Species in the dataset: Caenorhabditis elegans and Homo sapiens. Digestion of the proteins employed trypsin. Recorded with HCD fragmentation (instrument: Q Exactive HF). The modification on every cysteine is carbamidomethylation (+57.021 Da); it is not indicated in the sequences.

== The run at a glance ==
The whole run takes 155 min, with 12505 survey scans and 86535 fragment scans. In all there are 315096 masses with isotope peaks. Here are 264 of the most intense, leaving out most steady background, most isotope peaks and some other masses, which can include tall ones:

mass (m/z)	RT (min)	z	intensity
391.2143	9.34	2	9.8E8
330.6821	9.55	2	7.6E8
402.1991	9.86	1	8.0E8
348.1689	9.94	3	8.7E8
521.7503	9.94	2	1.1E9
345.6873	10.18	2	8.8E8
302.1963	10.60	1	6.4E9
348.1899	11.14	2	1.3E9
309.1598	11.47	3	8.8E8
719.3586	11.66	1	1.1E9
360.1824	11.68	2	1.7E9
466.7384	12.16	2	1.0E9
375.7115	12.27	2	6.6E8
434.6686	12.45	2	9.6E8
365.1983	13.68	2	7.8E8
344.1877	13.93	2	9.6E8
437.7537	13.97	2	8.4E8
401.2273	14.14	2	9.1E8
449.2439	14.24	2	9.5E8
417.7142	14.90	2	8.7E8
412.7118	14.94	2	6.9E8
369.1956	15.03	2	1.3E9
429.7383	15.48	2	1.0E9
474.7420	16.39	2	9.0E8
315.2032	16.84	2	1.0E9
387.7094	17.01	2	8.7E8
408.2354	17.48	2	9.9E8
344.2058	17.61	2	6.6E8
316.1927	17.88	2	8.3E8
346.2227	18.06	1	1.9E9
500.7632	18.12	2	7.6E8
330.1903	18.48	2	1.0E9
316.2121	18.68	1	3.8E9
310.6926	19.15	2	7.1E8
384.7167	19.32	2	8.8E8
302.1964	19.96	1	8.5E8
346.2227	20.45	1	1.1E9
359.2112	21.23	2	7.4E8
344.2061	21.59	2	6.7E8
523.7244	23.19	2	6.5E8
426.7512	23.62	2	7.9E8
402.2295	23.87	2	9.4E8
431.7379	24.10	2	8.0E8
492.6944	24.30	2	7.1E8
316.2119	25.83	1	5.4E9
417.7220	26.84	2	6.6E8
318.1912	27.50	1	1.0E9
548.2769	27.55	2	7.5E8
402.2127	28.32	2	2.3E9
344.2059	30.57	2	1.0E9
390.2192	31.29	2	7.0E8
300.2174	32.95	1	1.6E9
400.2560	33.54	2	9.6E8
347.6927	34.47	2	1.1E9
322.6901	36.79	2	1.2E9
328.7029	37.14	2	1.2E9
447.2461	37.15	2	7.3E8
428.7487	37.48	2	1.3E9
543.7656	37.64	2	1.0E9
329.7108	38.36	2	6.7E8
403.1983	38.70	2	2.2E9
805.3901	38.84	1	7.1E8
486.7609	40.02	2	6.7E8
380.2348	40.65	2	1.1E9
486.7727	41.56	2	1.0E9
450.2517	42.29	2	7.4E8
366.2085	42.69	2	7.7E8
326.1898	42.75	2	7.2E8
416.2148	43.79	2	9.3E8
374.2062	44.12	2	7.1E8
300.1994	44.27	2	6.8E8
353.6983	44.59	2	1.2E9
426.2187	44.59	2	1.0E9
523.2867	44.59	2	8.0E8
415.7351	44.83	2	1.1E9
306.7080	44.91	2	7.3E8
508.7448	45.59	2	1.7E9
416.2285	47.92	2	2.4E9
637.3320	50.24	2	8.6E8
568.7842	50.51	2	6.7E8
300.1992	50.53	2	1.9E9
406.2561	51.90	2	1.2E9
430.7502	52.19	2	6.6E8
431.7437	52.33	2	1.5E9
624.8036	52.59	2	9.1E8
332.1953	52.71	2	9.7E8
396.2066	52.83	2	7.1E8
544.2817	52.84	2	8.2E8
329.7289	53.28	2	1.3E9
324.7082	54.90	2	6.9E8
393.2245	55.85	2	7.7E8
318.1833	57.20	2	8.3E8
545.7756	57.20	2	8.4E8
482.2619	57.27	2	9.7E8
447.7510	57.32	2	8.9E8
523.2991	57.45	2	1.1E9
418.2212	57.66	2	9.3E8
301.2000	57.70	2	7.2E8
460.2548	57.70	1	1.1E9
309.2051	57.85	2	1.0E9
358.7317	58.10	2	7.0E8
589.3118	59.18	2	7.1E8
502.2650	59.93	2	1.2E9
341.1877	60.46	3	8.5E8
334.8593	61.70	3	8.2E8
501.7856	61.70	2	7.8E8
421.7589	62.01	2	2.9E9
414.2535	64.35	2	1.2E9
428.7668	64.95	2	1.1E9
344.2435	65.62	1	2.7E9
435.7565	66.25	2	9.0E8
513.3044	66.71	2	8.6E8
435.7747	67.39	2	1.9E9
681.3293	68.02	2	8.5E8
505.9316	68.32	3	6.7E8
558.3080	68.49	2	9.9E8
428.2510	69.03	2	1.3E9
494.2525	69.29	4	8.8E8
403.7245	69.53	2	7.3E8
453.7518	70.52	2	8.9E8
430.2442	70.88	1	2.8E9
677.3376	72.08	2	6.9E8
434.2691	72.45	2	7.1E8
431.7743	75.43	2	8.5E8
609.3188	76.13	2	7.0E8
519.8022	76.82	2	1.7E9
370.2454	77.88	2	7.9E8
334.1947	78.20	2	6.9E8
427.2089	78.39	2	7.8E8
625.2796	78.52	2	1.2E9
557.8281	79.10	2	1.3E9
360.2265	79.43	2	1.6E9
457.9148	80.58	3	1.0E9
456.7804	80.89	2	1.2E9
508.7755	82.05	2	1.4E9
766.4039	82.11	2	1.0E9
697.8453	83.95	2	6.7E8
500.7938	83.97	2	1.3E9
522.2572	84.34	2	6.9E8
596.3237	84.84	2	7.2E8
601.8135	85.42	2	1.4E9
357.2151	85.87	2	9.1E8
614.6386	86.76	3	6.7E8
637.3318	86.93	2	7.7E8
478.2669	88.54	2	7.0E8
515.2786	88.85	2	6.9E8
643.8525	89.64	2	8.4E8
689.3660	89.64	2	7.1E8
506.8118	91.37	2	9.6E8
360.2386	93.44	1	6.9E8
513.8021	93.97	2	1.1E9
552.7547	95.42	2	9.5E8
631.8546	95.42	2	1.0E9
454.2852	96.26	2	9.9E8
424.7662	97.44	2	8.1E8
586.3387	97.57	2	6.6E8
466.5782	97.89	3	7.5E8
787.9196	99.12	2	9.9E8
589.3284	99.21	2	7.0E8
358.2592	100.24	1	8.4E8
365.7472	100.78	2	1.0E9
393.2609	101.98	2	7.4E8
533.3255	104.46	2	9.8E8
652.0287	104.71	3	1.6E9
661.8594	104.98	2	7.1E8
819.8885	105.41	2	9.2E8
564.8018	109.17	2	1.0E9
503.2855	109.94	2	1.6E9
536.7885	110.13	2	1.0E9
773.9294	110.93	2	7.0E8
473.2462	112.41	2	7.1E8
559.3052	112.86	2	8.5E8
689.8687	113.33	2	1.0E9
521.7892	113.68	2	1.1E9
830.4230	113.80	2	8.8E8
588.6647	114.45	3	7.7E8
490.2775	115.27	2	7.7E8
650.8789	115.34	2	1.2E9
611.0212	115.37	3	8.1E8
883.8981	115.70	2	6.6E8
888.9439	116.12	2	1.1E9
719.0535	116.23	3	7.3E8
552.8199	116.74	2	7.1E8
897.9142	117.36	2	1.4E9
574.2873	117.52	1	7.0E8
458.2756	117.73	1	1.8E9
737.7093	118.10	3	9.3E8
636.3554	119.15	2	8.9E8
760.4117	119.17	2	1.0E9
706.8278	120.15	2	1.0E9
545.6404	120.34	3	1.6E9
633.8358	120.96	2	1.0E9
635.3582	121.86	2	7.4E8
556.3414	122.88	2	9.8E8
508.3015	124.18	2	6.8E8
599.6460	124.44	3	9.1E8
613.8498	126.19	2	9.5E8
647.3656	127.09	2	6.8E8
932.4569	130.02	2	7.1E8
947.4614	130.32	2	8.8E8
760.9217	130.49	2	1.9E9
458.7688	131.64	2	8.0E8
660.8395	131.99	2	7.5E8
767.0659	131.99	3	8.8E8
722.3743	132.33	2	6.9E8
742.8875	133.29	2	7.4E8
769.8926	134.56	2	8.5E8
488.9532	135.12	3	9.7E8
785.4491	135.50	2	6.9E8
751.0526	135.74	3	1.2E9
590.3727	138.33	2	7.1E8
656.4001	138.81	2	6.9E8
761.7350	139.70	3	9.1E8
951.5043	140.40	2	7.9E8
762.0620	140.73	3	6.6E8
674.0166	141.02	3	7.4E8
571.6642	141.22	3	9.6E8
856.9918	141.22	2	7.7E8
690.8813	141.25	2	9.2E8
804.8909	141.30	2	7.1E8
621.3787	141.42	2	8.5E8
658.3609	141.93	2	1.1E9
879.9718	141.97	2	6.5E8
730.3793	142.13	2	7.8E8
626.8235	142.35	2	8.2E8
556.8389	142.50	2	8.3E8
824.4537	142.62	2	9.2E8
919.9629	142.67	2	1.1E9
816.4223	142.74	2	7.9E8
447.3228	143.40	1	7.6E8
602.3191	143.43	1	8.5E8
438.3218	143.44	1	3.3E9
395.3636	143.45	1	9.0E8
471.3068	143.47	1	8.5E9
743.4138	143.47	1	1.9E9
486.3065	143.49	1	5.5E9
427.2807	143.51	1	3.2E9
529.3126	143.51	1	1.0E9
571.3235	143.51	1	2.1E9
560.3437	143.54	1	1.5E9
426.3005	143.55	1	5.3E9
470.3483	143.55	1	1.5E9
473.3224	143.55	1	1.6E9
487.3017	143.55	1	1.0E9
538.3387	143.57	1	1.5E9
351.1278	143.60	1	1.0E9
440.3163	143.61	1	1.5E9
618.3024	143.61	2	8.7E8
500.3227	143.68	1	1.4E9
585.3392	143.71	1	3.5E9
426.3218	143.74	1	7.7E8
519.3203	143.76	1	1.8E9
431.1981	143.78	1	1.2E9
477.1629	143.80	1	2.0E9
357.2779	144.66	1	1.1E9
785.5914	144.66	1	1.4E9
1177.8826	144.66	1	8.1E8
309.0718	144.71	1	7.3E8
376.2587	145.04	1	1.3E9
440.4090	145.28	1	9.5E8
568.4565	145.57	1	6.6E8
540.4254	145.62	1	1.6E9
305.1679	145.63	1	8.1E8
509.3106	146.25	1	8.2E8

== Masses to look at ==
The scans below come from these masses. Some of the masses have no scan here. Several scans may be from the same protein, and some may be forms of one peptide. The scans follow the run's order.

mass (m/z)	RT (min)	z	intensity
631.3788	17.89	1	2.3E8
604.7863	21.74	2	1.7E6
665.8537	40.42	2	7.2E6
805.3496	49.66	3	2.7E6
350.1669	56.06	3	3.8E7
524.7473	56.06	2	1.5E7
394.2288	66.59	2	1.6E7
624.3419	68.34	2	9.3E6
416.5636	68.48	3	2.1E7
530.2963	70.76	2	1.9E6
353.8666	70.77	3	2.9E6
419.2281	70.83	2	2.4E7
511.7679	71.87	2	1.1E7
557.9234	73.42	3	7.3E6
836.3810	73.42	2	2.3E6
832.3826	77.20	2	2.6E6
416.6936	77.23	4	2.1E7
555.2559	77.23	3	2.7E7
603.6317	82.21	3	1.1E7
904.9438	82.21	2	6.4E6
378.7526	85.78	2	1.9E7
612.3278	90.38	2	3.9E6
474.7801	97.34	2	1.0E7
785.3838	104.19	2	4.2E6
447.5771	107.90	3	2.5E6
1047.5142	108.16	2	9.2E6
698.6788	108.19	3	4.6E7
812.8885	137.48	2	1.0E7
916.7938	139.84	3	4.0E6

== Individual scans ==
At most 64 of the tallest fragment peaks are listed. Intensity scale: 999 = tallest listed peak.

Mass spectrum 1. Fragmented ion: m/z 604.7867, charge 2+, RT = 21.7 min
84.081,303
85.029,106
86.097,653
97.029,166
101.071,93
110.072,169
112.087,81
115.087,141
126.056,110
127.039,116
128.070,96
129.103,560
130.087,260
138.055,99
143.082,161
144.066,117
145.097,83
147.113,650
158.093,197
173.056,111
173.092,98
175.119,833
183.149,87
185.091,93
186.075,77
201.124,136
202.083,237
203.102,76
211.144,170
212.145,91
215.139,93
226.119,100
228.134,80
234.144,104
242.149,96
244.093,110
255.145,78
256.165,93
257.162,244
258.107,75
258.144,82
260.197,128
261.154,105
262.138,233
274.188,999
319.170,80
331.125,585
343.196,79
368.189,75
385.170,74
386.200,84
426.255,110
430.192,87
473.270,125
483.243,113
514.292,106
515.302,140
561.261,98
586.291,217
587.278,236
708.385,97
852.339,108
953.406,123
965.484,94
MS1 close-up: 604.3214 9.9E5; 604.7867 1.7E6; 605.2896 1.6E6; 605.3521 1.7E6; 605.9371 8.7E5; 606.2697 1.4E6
Peak labels:
mz,ion
84.081,immonium K-NH3
86.097,immonium L/I
115.087,a2
129.103,y1-H2O
130.087,y1-NH3
143.082,b2
147.113,y1
234.144,y2
256.165,b3
852.339,y8
953.406,y9
Possible identities:
* AALTSDNAACSK - 0.90
Protein: Gamma-glutamyltranspeptidase 1 (CELE_T03D8.6, B5BM47)

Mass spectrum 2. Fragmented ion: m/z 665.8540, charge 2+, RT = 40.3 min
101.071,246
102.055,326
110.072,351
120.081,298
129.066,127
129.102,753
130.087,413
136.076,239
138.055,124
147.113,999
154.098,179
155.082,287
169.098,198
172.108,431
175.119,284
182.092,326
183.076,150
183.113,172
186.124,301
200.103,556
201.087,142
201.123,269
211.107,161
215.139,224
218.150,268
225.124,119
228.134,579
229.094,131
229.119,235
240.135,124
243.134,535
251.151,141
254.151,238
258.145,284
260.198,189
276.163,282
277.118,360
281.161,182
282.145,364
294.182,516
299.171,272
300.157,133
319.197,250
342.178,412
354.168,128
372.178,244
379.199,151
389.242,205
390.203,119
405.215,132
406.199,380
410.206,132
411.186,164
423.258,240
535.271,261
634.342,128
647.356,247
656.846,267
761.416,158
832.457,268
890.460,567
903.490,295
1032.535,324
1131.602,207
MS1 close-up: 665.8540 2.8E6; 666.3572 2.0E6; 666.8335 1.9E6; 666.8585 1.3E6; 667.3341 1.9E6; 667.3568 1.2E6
Peak labels:
mz,ion
101.071,immonium Q
102.055,immonium E
129.102,y1-H2O
130.087,y1-NH3
147.113,y1
211.107,b2-NH3
228.134,b2
258.145,y2-H2O
342.178,b3
535.271,y5
634.342,y6
656.846,precursor-H2O^2
890.460,y9
Possible identities:
* LNNVGAQVGTTEK - 0.95
Protein: RAVE complex protein Rav1 C-terminal domain-containing protein (rbc-1, A0A4V0IKJ4)
Probably co-isolated: QAVEAANQSLTAK (2+, m/z 665.85): b2 200.103, y2 218.150, b3 299.171, y3 319.197, y7 761.416, y8 832.457, y9 903.490, y10 1032.535, y11 1131.602

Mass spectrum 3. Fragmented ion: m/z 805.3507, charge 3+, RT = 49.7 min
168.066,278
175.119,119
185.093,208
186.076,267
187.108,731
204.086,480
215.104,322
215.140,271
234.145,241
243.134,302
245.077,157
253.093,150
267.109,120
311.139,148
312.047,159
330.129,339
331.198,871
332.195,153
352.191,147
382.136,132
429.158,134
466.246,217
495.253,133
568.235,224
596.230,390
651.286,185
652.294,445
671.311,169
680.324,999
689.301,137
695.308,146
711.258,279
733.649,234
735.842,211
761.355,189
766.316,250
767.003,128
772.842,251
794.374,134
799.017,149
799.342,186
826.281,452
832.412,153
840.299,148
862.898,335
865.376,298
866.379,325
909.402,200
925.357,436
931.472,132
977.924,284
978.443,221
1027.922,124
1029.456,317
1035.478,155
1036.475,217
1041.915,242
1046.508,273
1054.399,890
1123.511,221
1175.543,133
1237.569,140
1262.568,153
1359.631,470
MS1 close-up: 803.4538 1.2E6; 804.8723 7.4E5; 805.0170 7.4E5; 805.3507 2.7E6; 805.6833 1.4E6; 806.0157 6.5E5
Peak labels:
mz,ion
185.093,int PS
187.108,a2
215.104,b2
234.145,y2
245.077,int DE
253.093,int HD
267.109,int EH
330.129,b3
331.198,y3
352.191,y6^2
382.136,int DEH
429.158,int PSED
466.246,y8^2
568.235,a5
596.230,b5
671.311,y12-H2O^2
680.324,y12^2
695.308,y18^3
711.258,b6
733.649,y19^3
735.842,y13-H2O^2
794.374,y14^2
799.017,precursor-H2O^3
799.342,precursor-NH3^3
826.281,b7
832.412,y7
909.402,y16^2
925.357,b8
931.472,y8
977.924,y17^2
1041.915,b18^2
1046.508,y9
1054.399,b9
1175.543,y10
1262.568,y11
1359.631,y12
Possible identities:
* DVDEHDDVEPSEDVERSEPSK as its M+1 isotope - 0.99
Protein: Uncharacterized protein (CELE_F17C11.11, Q9BI97)

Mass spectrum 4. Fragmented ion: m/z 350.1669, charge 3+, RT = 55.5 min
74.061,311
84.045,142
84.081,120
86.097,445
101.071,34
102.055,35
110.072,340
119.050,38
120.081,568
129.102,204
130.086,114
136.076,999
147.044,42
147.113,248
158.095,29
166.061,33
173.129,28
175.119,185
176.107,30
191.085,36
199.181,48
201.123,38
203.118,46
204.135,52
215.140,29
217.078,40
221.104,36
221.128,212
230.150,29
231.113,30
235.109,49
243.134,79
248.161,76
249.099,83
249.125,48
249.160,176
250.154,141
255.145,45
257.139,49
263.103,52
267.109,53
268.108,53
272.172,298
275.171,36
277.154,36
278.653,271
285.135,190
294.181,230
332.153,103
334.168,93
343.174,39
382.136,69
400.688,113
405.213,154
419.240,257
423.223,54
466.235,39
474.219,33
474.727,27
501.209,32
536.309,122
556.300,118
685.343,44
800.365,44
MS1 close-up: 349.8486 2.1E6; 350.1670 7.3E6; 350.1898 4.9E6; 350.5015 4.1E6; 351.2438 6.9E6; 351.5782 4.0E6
Peak labels:
mz,ion
74.061,a1
84.045,immonium E-H2O
102.055,immonium E
110.072,immonium H
120.081,immonium F
158.095,y1-NH3
175.119,y1
221.128,a2
231.113,b2-H2O
249.125,b2
255.145,y2-NH3
272.172,y2
278.653,y4^2
334.168,y5-H2O^2
343.174,y5^2
382.136,int DEH
400.688,y6^2
419.240,y3
474.219,y7^2
556.300,y4
685.343,y5
800.365,y6
Possible identities:
* TFDEHFPR - 0.99
Protein: Serine/threonine-protein phosphatase Pgam5, mitochondrial (pgam-5, Q09422)

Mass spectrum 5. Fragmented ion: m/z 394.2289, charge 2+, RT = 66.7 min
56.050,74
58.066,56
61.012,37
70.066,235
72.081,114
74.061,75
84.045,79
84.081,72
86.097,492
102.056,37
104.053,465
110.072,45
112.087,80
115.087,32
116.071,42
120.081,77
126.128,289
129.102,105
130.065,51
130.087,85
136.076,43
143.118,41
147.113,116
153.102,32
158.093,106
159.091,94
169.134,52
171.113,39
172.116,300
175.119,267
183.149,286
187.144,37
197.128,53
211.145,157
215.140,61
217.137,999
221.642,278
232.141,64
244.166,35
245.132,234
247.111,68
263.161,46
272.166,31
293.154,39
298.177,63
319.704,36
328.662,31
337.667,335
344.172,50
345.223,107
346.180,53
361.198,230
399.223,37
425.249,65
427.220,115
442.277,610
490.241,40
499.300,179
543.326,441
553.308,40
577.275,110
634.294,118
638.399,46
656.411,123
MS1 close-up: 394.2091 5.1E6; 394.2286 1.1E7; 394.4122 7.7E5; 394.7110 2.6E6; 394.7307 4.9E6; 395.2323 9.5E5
Peak labels:
mz,ion
70.066,immonium P
74.061,immonium T
86.097,immonium L/I
104.053,immonium M
112.087,immonium R-NH3
143.118,int LG-CO
158.093,y1-NH3
171.113,int LG
175.119,y1
183.149,int PL-CO
187.144,int LT-CO
197.128,int LT-H2O
211.145,int PL
215.140,int LT
217.137,a2
221.642,y4^2
232.141,y2
245.132,b2
263.161,y5-H2O^2
272.166,y5^2
319.704,y6-H2O^2
345.223,y3
346.180,b3
425.249,y4-NH3
442.277,y4
543.326,y5
638.399,y6-H2O
656.411,y6
Possible identities:
* MLTPLGR - 0.99
Protein: Serine/threonine-protein phosphatase Pgam5, mitochondrial (pgam-5, Q09422) (or a close relative)

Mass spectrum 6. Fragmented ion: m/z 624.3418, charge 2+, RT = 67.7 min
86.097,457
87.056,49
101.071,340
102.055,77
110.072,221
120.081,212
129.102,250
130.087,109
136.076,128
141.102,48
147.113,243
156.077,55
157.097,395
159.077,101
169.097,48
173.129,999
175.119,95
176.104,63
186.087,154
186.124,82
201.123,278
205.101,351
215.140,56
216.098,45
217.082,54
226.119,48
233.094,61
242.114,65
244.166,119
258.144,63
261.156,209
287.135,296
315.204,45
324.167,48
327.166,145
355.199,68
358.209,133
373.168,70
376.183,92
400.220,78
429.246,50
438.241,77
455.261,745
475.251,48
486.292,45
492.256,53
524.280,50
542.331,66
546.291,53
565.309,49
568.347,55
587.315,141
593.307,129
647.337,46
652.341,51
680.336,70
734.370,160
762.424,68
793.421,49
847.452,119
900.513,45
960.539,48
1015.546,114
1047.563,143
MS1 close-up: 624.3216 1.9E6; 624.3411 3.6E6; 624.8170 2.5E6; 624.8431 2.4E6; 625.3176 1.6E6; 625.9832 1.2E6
Peak labels:
mz,ion
86.097,immonium L/I
87.056,immonium N
110.072,immonium H
129.102,y1-H2O
130.087,y1-NH3
147.113,y1
173.129,a2
201.123,b2
258.144,b3
261.156,y2
358.209,y3
373.168,b4
455.261,y4
524.280,y10^2
568.347,y5
652.341,a7
680.336,b7
762.424,y7
793.421,b8
1047.563,y10
Possible identities:
* SIGDIGHLPPNK - 0.99
Protein: Serine/threonine-protein phosphatase Pgam5, mitochondrial (pgam-5, Q09422)
Probably co-isolated: TMDGTTVLNAPK (2+, m/z 624.32): b2 233.094, y2 244.166, y3 315.204, y4 429.246, y5 542.331, y9 900.513, y10 1015.546

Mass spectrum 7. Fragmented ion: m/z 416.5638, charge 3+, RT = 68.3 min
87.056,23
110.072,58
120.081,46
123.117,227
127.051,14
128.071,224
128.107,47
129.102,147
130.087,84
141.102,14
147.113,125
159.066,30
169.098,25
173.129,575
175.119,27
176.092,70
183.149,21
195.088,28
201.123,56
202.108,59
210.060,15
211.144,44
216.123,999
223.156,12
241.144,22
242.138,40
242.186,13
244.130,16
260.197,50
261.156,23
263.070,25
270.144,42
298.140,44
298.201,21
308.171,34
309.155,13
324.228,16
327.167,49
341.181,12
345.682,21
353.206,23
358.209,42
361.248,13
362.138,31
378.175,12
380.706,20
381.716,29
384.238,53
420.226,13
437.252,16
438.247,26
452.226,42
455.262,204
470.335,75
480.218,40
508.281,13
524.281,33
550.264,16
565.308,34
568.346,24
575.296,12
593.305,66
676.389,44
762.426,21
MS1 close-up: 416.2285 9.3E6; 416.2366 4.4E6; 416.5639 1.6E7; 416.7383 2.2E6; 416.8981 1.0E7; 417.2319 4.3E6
The same neutral mass as scan 6, at another charge. Shared peaks include that scan's b2, y1, y2, y3, y4, y5, y7 and y10^2.
Peak labels:
mz,ion
87.056,immonium N
110.072,immonium H
129.102,y1-H2O
130.087,y1-NH3
147.113,y1
173.129,a2
201.123,b2
244.130,y2-NH3
261.156,y2
308.171,int IGH
309.155,int PPN
341.181,y3-NH3
353.206,y6^2
358.209,y3
381.716,y7^2
437.252,y4-H2O
455.262,y4
524.281,y10^2
568.346,y5
762.426,y7
Possible identities:
* SIGDIGHLPPNK - 0.99
Protein: Serine/threonine-protein phosphatase Pgam5, mitochondrial (pgam-5, Q09422)

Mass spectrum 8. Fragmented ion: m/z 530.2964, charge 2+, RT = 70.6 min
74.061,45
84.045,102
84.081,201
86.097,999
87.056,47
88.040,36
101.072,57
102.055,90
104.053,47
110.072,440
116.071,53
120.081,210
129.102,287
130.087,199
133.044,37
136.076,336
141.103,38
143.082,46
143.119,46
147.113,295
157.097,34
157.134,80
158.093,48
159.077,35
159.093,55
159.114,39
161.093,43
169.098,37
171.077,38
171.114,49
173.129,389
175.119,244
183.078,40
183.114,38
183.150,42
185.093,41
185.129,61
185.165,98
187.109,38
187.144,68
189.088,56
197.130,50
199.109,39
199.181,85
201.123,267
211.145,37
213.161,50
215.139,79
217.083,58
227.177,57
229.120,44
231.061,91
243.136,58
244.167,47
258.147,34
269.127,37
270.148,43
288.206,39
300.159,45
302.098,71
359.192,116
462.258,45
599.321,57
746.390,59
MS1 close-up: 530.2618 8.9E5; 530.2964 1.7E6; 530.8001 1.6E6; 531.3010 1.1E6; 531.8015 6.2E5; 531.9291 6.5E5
Peak labels:
mz,ion
84.081,immonium K-NH3
86.097,immonium L/I
88.040,immonium D
110.072,immonium H
120.081,immonium F
129.102,y1-H2O
130.087,y1-NH3
147.113,y1
173.129,a2
183.114,b2-H2O
199.181,int LI-CO
201.123,b2
227.177,int LI
300.159,y5^2
462.258,y4
599.321,y5
746.390,y6
Possible identities:
* SLIFHDSIK - 0.99
Protein: Gamma-glutamyltranspeptidase 1 (CELE_T03D8.6, B5BM47)

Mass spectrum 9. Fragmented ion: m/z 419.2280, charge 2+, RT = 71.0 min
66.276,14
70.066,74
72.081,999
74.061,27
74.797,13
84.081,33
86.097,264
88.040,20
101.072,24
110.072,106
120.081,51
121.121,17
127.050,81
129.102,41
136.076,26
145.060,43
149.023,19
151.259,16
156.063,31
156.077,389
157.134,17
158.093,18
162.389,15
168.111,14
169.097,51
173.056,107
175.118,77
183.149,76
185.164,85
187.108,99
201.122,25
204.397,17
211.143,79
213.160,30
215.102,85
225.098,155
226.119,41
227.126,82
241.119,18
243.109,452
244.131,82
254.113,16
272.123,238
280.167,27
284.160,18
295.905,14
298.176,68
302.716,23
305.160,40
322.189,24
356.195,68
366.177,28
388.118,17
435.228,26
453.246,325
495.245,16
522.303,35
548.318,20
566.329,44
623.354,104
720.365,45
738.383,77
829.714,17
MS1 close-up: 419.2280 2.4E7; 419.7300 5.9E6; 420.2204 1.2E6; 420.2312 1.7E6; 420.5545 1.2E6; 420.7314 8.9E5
Peak labels:
mz,ion
72.081,immonium V
74.061,immonium T
86.097,immonium L/I
88.040,immonium D
120.081,immonium F
158.093,y1-NH3
175.118,y1
187.108,a2
215.102,b2
305.160,y2-NH3
322.189,y2
522.303,y4
623.354,y5
720.365,y6-H2O
738.383,y6
Possible identities:
* VDTSLFR - 0.95
Protein: Endoribonuclease endu-1 (endu-1, Q21109)

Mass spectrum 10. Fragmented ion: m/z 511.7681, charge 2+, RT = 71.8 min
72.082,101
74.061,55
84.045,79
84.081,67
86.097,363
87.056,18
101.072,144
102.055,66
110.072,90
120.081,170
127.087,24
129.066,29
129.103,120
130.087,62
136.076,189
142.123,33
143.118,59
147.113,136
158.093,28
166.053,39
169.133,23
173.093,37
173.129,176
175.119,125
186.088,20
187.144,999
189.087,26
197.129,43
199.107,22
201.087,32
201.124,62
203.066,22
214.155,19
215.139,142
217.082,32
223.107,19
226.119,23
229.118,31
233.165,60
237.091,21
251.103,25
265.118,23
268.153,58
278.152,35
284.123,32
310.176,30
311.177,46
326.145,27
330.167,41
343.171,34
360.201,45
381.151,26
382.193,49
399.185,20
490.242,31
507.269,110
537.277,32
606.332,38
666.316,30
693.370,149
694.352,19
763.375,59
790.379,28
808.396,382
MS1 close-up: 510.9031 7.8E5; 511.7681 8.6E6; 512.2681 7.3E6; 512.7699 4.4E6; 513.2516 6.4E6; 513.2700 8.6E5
Peak labels:
mz,ion
72.082,immonium V
74.061,a1
84.045,immonium Q-NH3
86.097,immonium L/I
101.072,immonium Q
120.081,immonium F
158.093,y1-NH3
175.119,y1
186.088,int GQ
187.144,a2
197.129,b2-H2O
201.124,int ID-CO
203.066,int DS
215.139,b2
229.118,int ID
330.167,b3
343.171,y3-NH3
360.201,y3
399.185,b4-H2O
490.242,y4-NH3
507.269,y4
606.332,y5
693.370,y6
790.379,y7-H2O
808.396,y7
Possible identities:
* TIDSVFGQR - 0.99
Protein: Uncharacterized protein (CELE_F17C11.11, Q9BI97)

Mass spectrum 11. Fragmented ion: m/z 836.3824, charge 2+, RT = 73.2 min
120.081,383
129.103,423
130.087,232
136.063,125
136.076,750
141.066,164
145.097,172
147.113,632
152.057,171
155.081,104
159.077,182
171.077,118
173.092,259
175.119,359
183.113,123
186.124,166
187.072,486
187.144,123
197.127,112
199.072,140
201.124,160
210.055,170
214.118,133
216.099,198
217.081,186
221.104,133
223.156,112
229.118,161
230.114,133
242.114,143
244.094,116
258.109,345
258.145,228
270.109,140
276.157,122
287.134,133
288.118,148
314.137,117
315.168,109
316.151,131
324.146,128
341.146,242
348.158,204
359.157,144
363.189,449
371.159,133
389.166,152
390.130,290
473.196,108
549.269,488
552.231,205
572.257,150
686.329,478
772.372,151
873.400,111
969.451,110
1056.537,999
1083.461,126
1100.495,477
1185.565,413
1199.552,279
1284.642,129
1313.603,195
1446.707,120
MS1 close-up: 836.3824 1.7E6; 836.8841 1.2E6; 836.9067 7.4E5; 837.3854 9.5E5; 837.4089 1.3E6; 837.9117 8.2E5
Peak labels:
mz,ion
129.103,y1-H2O
130.087,y1-NH3
147.113,y1
159.077,a2
187.072,b2
230.114,a3
258.109,b3
258.145,y2-H2O
270.109,int DAT-H2O
276.157,y2
287.134,int ATN
288.118,int DAT
315.168,int TNV
341.146,b4-H2O
359.157,b4
363.189,y3
473.196,b5
549.269,y4
552.231,int NNWH
686.329,y5
1083.461,y8-NH3
1100.495,y8
1199.552,y9
1313.603,y10
Possible identities:
* ADATNVNNWHWSEK - 0.99
Protein: Activator of Hsp90 ATPase AHSA1-like N-terminal domain-containing protein (ahsa-1, Q93168)

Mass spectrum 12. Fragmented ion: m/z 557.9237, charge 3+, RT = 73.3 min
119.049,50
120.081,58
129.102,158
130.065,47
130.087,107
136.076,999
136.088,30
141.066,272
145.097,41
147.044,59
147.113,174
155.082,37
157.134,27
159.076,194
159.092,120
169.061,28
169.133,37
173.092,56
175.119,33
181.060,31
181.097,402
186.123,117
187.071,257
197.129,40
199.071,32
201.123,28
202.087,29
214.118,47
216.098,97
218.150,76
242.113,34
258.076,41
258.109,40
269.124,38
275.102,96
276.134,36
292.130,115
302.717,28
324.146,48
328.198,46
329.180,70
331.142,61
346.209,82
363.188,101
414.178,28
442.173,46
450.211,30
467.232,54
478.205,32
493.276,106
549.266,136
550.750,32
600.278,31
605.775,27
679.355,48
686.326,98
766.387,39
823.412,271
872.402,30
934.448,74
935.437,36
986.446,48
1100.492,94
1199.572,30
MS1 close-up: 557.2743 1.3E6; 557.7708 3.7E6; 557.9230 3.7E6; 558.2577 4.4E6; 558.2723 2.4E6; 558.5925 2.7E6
Same neutral mass as scan 11, at another charge and at about the same time. Recurring here: that scan's b2, b3, y1, y3, y4, y5 and y8.
Peak labels:
mz,ion
129.102,y1-H2O
130.087,y1-NH3
147.113,y1
159.076,a2
159.092,immonium W
169.061,b2-H2O
173.092,y3-H2O^2
187.071,b2
258.109,b3
363.188,y3
549.266,y4
550.750,y8^2
600.278,y9^2
686.326,y5
872.402,y6
1100.492,y8
Possible identities:
* ADATNVNNWHWSEK - 0.99
Protein: Activator of Hsp90 ATPase AHSA1-like N-terminal domain-containing protein (ahsa-1, Q93168)

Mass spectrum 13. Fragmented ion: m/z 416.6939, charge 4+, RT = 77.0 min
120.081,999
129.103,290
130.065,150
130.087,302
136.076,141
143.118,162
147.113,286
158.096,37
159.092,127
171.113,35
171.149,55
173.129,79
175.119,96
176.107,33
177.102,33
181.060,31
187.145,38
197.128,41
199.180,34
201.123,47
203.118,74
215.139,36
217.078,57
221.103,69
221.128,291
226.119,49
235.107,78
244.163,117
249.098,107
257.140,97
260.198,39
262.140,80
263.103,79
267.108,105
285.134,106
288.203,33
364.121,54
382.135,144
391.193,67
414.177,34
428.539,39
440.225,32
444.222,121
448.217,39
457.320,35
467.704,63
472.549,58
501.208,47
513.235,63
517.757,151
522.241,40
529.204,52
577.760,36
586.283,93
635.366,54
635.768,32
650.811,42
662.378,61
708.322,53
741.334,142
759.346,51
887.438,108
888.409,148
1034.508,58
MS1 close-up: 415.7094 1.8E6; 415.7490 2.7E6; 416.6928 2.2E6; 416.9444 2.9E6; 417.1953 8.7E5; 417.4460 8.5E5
Against scan 4, the neutral mass is about 615.27 Da heavier. Moved by the same mass, divided by the ion's charge: scan 4's y2 to 887.438 (y7 here), y3 to 1034.508 (y8 here), y4^2 to 586.283 (y9^2 here), y5^2 to 650.811 (y10^2 here), y6^2 to 708.322 (y11^2 here).
Peak labels:
mz,ion
120.081,immonium F
129.103,y1-H2O
130.087,y1-NH3
147.113,y1
159.092,immonium W
221.128,a2
235.107,int FD-CO
249.098,int EH-H2O
257.140,int HF-CO
262.140,y2
263.103,int FD
267.108,int EH
285.134,int HF
382.135,int DEH
391.193,y9^3
414.177,int EHF
440.225,int PRGE
444.222,y7^2
448.217,y3
472.549,y11^3
517.757,y8^2
529.204,int FDEH
586.283,y9^2
650.811,y10^2
708.322,y11^2
741.334,int PRGEWD
887.438,y7
1034.508,y8
Possible identities:
* TFDEHFPRGEWDK - 0.99
Protein: Serine/threonine-protein phosphatase Pgam5, mitochondrial (pgam-5, Q09422)

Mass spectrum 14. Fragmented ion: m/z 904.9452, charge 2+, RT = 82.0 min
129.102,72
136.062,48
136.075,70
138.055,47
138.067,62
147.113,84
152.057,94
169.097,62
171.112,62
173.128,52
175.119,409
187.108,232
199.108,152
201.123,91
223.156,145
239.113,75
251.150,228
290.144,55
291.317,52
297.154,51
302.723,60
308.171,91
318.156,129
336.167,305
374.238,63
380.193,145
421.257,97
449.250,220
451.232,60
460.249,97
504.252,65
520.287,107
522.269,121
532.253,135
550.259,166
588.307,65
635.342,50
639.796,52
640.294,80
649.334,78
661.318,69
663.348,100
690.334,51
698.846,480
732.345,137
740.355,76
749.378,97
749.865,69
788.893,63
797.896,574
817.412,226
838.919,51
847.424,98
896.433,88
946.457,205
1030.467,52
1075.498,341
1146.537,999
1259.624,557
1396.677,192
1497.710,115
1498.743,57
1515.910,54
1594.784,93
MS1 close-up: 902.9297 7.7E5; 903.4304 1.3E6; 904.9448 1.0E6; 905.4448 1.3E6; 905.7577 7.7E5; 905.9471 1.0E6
Peak labels:
mz,ion
171.112,int GL
175.119,y1
187.108,a2
199.108,int PT
223.156,int HL-CO
239.113,int TH
251.150,int HL
290.144,y2
318.156,int PTH-H2O
336.167,int PTH
449.250,int PTHL
451.232,int HLAE
460.249,y4
520.287,int PTHLA
522.269,a5
532.253,b5-H2O
550.259,b5
588.307,y5
663.348,b6
690.334,y12-NH3^2
698.846,y12^2
740.355,y13-H2O^2
749.378,y13^2
788.893,y14-H2O^2
797.896,y14^2
817.412,y7
838.919,y15-NH3^2
847.424,y15^2
896.433,precursor-NH3^2
946.457,y8
1075.498,y9
1146.537,y10
1259.624,y11
1396.677,y12
1497.710,y13
1594.784,y14
Possible identities:
* DVPTHLAEETQQGLDR - 0.99
Protein: Activator of Hsp90 ATPase AHSA1-like N-terminal domain-containing protein (ahsa-1, Q93168)

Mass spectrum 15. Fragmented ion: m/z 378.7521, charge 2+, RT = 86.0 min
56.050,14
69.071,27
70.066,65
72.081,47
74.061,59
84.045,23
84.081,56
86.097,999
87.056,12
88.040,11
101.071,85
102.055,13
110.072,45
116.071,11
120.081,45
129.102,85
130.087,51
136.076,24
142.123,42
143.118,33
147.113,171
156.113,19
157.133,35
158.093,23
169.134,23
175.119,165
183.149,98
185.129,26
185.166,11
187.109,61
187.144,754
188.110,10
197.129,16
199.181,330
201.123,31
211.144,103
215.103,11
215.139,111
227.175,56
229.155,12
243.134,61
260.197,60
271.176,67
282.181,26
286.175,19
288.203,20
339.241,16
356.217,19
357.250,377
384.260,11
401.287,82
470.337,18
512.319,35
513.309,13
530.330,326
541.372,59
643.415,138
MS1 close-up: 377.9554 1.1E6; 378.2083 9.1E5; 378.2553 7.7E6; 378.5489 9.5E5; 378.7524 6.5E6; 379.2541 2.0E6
Peak labels: -
Possible identities: not identified

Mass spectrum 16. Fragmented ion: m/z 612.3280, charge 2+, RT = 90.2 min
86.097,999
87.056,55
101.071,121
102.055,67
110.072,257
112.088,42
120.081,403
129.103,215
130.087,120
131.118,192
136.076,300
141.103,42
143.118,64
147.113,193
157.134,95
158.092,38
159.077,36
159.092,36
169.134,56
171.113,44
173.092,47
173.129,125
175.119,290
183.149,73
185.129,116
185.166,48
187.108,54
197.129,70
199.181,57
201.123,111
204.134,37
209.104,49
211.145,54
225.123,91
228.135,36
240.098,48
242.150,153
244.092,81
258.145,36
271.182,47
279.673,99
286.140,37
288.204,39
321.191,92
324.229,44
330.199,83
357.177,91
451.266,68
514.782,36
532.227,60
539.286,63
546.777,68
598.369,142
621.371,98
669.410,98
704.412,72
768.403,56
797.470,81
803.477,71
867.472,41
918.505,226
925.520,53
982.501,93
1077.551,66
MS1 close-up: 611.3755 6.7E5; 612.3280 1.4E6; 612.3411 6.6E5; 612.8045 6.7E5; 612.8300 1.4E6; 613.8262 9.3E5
Peak labels:
mz,ion
86.097,immonium L/I
101.071,immonium Q
112.088,immonium R-NH3
136.076,immonium Y
158.092,y1-NH3
175.119,y1
225.123,b2-NH3
242.150,b2
288.204,y2
357.177,b3
451.266,y3
539.286,b5-CH4SO
546.777,y9-H2O^2
621.371,y5
704.412,y6-CH4SO
768.403,y6
803.477,y7-CH4SO
867.472,y7
918.505,y8-CH4SO
982.501,y8
Possible identities:
* IQDVM[+15.9949]GIYIR - 0.99
Protein: Activator of Hsp90 ATPase AHSA1-like N-terminal domain-containing protein (ahsa-1, Q93168)

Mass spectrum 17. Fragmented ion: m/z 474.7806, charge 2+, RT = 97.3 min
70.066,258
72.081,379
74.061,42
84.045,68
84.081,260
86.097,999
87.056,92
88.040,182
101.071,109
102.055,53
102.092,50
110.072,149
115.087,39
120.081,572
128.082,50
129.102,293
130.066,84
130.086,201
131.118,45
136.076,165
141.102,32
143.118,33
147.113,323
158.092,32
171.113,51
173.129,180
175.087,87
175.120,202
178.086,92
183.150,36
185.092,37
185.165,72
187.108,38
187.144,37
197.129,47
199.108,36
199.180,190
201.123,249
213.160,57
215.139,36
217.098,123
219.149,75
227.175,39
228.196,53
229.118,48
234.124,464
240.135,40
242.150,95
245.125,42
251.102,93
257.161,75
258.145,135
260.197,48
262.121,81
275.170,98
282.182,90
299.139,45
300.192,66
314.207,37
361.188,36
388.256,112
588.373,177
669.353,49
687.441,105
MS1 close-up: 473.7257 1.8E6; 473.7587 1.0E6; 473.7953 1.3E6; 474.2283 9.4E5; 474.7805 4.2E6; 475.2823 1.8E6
Peak labels:
mz,ion
72.081,immonium V
84.045,immonium Q-NH3
84.081,immonium K-NH3
86.097,immonium L/I
87.056,a1
101.071,immonium Q
120.081,immonium F
129.102,y1-H2O
130.086,y1-NH3
147.113,y1
173.129,int SI-CO
187.108,int VS
199.180,int IL-CO
201.123,int SI
227.175,int IL
234.124,a2
242.150,int LQ
257.161,y2-H2O
258.145,y2-NH3
262.121,b2
275.170,y2
282.182,int VSI-H2O
300.192,int VSI
314.207,int SIL
361.188,b3
388.256,y3
588.373,y5
687.441,y6
Possible identities:
* NFVSILQK - 0.98
Protein: Uncharacterized protein (CELE_F17C11.11, Q9BI97)

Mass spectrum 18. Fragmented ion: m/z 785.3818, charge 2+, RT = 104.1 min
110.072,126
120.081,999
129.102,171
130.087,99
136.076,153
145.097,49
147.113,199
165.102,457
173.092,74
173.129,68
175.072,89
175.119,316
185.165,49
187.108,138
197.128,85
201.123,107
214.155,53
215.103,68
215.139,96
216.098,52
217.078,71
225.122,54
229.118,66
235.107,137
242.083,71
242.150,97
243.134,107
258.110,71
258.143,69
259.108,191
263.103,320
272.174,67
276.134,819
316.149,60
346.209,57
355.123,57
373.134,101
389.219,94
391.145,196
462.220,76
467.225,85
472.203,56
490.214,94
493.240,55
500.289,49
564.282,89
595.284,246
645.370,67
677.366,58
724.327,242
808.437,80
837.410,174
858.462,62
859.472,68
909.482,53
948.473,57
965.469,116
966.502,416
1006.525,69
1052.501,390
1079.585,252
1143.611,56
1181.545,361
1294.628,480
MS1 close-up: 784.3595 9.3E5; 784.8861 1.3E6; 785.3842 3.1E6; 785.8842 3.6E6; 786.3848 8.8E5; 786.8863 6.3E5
Peak labels:
mz,ion
120.081,immonium F
129.102,y1-H2O
130.087,y1-NH3
147.113,y1
235.107,a2
258.143,y2-NH3
263.103,b2
346.209,y3
493.240,y4
564.282,y5
677.366,y6
1006.525,y9
Possible identities:
* FDVSN[+0.9840]SELLAM[+15.9949]AQK - 0.70
* FDVSNSELLAM[+15.9949]AQK as its M+1 isotope - 0.10
A deamidated peptide is hard to tell from a heavier isotope of the unmodified one.
Protein: Endoribonuclease endu-1 (endu-1, Q21109), if the peptide is right

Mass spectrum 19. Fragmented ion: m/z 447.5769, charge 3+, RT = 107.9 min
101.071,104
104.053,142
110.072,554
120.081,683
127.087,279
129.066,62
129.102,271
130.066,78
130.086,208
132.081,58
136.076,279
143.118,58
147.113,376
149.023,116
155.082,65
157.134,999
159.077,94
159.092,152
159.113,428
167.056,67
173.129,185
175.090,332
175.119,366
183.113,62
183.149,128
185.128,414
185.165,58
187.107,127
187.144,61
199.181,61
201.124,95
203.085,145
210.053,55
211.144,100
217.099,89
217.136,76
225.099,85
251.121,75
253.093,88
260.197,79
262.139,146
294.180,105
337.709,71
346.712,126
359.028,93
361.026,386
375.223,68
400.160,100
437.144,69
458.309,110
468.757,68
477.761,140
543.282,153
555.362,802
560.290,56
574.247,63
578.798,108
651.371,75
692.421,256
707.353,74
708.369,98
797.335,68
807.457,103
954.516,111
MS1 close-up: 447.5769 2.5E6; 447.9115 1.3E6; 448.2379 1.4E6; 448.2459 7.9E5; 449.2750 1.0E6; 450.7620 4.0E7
Peak labels:
mz,ion
104.053,immonium M
110.072,immonium H
120.081,immonium F
127.087,int PG-CO
155.082,int PG
157.134,a2
175.090,int AM-CO
175.119,y1
185.128,b2
203.085,int AM
225.099,int DH-CO
253.093,int DH
346.712,y6^2
400.160,int FDH
458.309,y4
468.757,y8-H2O^2
477.761,y8^2
543.282,y9^2
555.362,y5
578.798,y10^2
692.421,y6
954.516,y8
Possible identities:
* ALAMFDHPGIIR - 0.99
Protein: Eukaryotic translation initiation factor 2-alpha kinase pek-1 (pek-1, Q19192)

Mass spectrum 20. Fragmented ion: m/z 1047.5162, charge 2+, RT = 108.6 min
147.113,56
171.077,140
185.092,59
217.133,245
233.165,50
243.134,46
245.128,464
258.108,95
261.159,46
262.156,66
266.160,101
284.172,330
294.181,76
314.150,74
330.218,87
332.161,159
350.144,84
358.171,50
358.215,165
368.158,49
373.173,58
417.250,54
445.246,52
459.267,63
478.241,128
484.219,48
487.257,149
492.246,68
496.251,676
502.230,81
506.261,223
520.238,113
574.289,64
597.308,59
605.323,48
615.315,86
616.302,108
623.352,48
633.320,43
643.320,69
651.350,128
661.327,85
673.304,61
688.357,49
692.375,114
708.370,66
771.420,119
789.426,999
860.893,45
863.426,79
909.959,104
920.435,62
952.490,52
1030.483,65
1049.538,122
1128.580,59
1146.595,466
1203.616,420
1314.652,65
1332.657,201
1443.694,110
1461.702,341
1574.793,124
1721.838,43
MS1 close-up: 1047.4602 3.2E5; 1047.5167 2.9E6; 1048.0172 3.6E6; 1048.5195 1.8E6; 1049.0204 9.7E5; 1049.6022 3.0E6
Peak labels:
mz,ion
147.113,y1
171.077,b2-H2O
185.092,int SP
217.133,int PF-CO
233.165,int FI-CO
243.134,int IE
245.128,int PF
258.108,b3-H2O
261.159,int FI
266.160,y2-H2O
284.172,y2
294.181,int PPV
314.150,int SPF-H2O
332.161,int SPF
350.144,int PDH
358.215,int PFI
373.173,b4
445.246,int SPFI
478.241,y4-H2O
487.257,int PFIE
492.246,a5
496.251,y4
502.230,b5-H2O
506.261,int PPVPD
520.238,b5
615.315,b6-H2O
616.302,int PFIEE
633.320,b6
643.320,int PPVPDH
651.350,int PPYPPV
692.375,y6
771.420,y7-H2O
789.426,y7
909.959,y16^2
952.490,y8
1049.538,y9
1128.580,y10-H2O
1146.595,y10
1203.616,y11
1314.652,y12-H2O
1332.657,y12
1443.694,y13-H2O
1461.702,y13
1574.793,y14
Possible identities:
* TSSPFIEEGPPYPPVPDHK - 0.99
Protein: Serine/threonine-protein phosphatase Pgam5, mitochondrial (pgam-5, Q09422)

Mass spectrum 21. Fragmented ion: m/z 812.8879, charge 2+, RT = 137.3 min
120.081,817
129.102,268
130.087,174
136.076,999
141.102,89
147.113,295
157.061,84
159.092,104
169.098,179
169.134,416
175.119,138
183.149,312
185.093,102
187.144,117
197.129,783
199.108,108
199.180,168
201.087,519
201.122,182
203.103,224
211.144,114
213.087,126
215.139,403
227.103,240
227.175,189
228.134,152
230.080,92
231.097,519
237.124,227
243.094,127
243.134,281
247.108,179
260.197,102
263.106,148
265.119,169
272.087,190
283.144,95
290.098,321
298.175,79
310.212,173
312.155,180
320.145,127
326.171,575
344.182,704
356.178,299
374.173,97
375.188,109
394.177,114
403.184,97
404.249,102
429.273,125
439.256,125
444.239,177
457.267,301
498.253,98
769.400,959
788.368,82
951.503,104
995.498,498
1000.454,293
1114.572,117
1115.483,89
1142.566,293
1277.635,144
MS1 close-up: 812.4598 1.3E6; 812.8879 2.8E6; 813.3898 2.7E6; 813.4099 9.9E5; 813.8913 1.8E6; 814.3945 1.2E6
Peak labels:
mz,ion
120.081,immonium F
136.076,immonium Y
159.092,immonium W
201.087,y2-H2O
320.145,y3
326.171,int PLD
374.173,int PEF
444.239,b3
498.253,b8^2
769.400,b6
995.498,b8
1114.572,a9
1142.566,b9
Possible identities:
* TWRPLDPEFYTEA - 0.75
Protein: Serine/threonine-protein phosphatase Pgam5, mitochondrial (pgam-5, Q09422), if the peptide is right

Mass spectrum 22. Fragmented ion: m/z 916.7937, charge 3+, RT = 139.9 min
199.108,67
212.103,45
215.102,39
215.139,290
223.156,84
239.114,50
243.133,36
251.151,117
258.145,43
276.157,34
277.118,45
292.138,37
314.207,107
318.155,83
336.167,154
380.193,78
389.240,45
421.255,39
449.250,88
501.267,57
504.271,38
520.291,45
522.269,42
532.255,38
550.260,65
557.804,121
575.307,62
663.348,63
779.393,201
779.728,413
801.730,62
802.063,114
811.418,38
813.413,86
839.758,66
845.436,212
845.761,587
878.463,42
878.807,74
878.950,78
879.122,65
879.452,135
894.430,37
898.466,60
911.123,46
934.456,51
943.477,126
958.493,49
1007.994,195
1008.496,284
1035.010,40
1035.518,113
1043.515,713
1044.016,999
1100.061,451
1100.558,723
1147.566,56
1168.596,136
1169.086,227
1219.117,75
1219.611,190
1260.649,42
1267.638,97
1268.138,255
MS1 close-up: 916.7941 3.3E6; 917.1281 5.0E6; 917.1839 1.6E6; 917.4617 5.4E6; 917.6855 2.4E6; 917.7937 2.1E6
Against scan 14, this peptide measures about 939.48 Da heavier. The peaks in common include that scan's b5 and b6. Moved by the same mass, divided by the ion's charge: scan 14's y12^2 to 1168.596 (y20^2 here), y13^2 to 1219.117 (y21^2 here), y14^2 to 1267.638 (y22^2 here).
Peak labels:
mz,ion
215.102,b2
258.145,int SIG
318.155,int PTH-H2O
336.167,int PTH
449.250,int PTHL
520.291,int PTHLA
522.269,a5
532.255,b5-H2O
550.260,b5
557.804,y9^2
663.348,b6
878.950,y15^2
879.452,y15^2 iso1
911.123,precursor-NH3^3
934.456,y16-H2O^2
943.477,y16^2
958.493,y8
1007.994,y17^2
1008.496,y17^2 iso1
1035.010,y18-NH3^2
1043.515,y18^2
1044.016,y18^2 iso1
1100.061,y19^2
1100.558,y19^2 iso1
1168.596,y20^2
1219.117,y21^2
1219.611,y21^2 iso1
1267.638,y22^2
1268.138,y22^2 iso1
Possible identities:
* DVPTHLAEETQQGLDRYYLSSIGR - 0.90
Protein: Activator of Hsp90 ATPase AHSA1-like N-terminal domain-containing protein (ahsa-1, Q93168)

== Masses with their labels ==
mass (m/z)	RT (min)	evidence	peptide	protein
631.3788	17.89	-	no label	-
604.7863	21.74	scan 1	AALTSDNAACSK	Gamma-glutamyltranspeptidase 1 (B5BM47)
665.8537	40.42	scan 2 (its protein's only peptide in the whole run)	LNNVGAQVGTTEK	rbc-1 (rests on one peptide)
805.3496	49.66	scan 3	DVDEHDDVEPSEDVERSEPSK as its M+1 isotope	Uncharacterized protein (Q9BI97)
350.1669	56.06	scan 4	TFDEHFPR	pgam-5
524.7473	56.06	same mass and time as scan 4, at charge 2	TFDEHFPR	pgam-5
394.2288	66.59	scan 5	MLTPLGR	pgam-5 (or a close relative)
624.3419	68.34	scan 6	SIGDIGHLPPNK	pgam-5
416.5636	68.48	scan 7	SIGDIGHLPPNK	pgam-5
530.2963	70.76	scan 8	SLIFHDSIK	Gamma-glutamyltranspeptidase 1 (B5BM47)
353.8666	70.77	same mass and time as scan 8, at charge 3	SLIFHDSIK	Gamma-glutamyltranspeptidase 1 (B5BM47)
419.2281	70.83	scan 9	VDTSLFR	endu-1
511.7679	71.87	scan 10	TIDSVFGQR	Uncharacterized protein (Q9BI97)
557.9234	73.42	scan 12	ADATNVNNWHWSEK	ahsa-1
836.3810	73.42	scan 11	ADATNVNNWHWSEK	ahsa-1
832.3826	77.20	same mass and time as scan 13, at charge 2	TFDEHFPRGEWDK	pgam-5
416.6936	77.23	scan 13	TFDEHFPRGEWDK	pgam-5
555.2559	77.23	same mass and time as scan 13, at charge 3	TFDEHFPRGEWDK	pgam-5
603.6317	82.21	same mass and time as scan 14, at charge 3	DVPTHLAEETQQGLDR	ahsa-1
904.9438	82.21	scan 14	DVPTHLAEETQQGLDR	ahsa-1
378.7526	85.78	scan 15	no label	-
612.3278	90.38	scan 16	IQDVM[+15.9949]GIYIR	ahsa-1
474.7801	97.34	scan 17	NFVSILQK	Uncharacterized protein (Q9BI97)
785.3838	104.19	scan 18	FDVSN[+0.9840]SELLAM[+15.9949]AQK (uncertain)	endu-1, if the peptide is right
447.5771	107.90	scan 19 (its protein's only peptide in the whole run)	ALAMFDHPGIIR	pek-1 (rests on one peptide)
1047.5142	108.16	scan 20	TSSPFIEEGPPYPPVPDHK	pgam-5
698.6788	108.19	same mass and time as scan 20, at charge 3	TSSPFIEEGPPYPPVPDHK	pgam-5
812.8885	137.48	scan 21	TWRPLDPEFYTEA (uncertain)	pgam-5, if the peptide is right
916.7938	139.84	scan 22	DVPTHLAEETQQGLDRYYLSSIGR	ahsa-1

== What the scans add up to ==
- Scans 1 and 8: 2 peptides of Gamma-glutamyltranspeptidase 1 (CELE_T03D8.6, B5BM47). These scans cover residues 103-114 and 559-567 of its 643 residues.
- Scans 3, 10 and 17: 3 peptides of Uncharacterized protein (CELE_F17C11.11, Q9BI97). These scans cover residues 144-152, 189-196 and 238-258 of its 282 residues.
- Scans 4, 5, 6, 7, 13 and 20: 5 peptides of Serine/threonine-protein phosphatase Pgam5, mitochondrial (pgam-5, Q09422). These scans cover residues 46-58, 113-119, 165-183 and 269-280 of its 284 residues. 1 of the peptides could also come from a close relative. Scan 21 may belong here too.
- Scans 11, 12, 14, 16 and 22: 4 peptides of Activator of Hsp90 ATPase AHSA1-like N-terminal domain-containing protein (ahsa-1, Q93168). These scans cover residues 17-30, 146-155 and 311-334 of its 342 residues.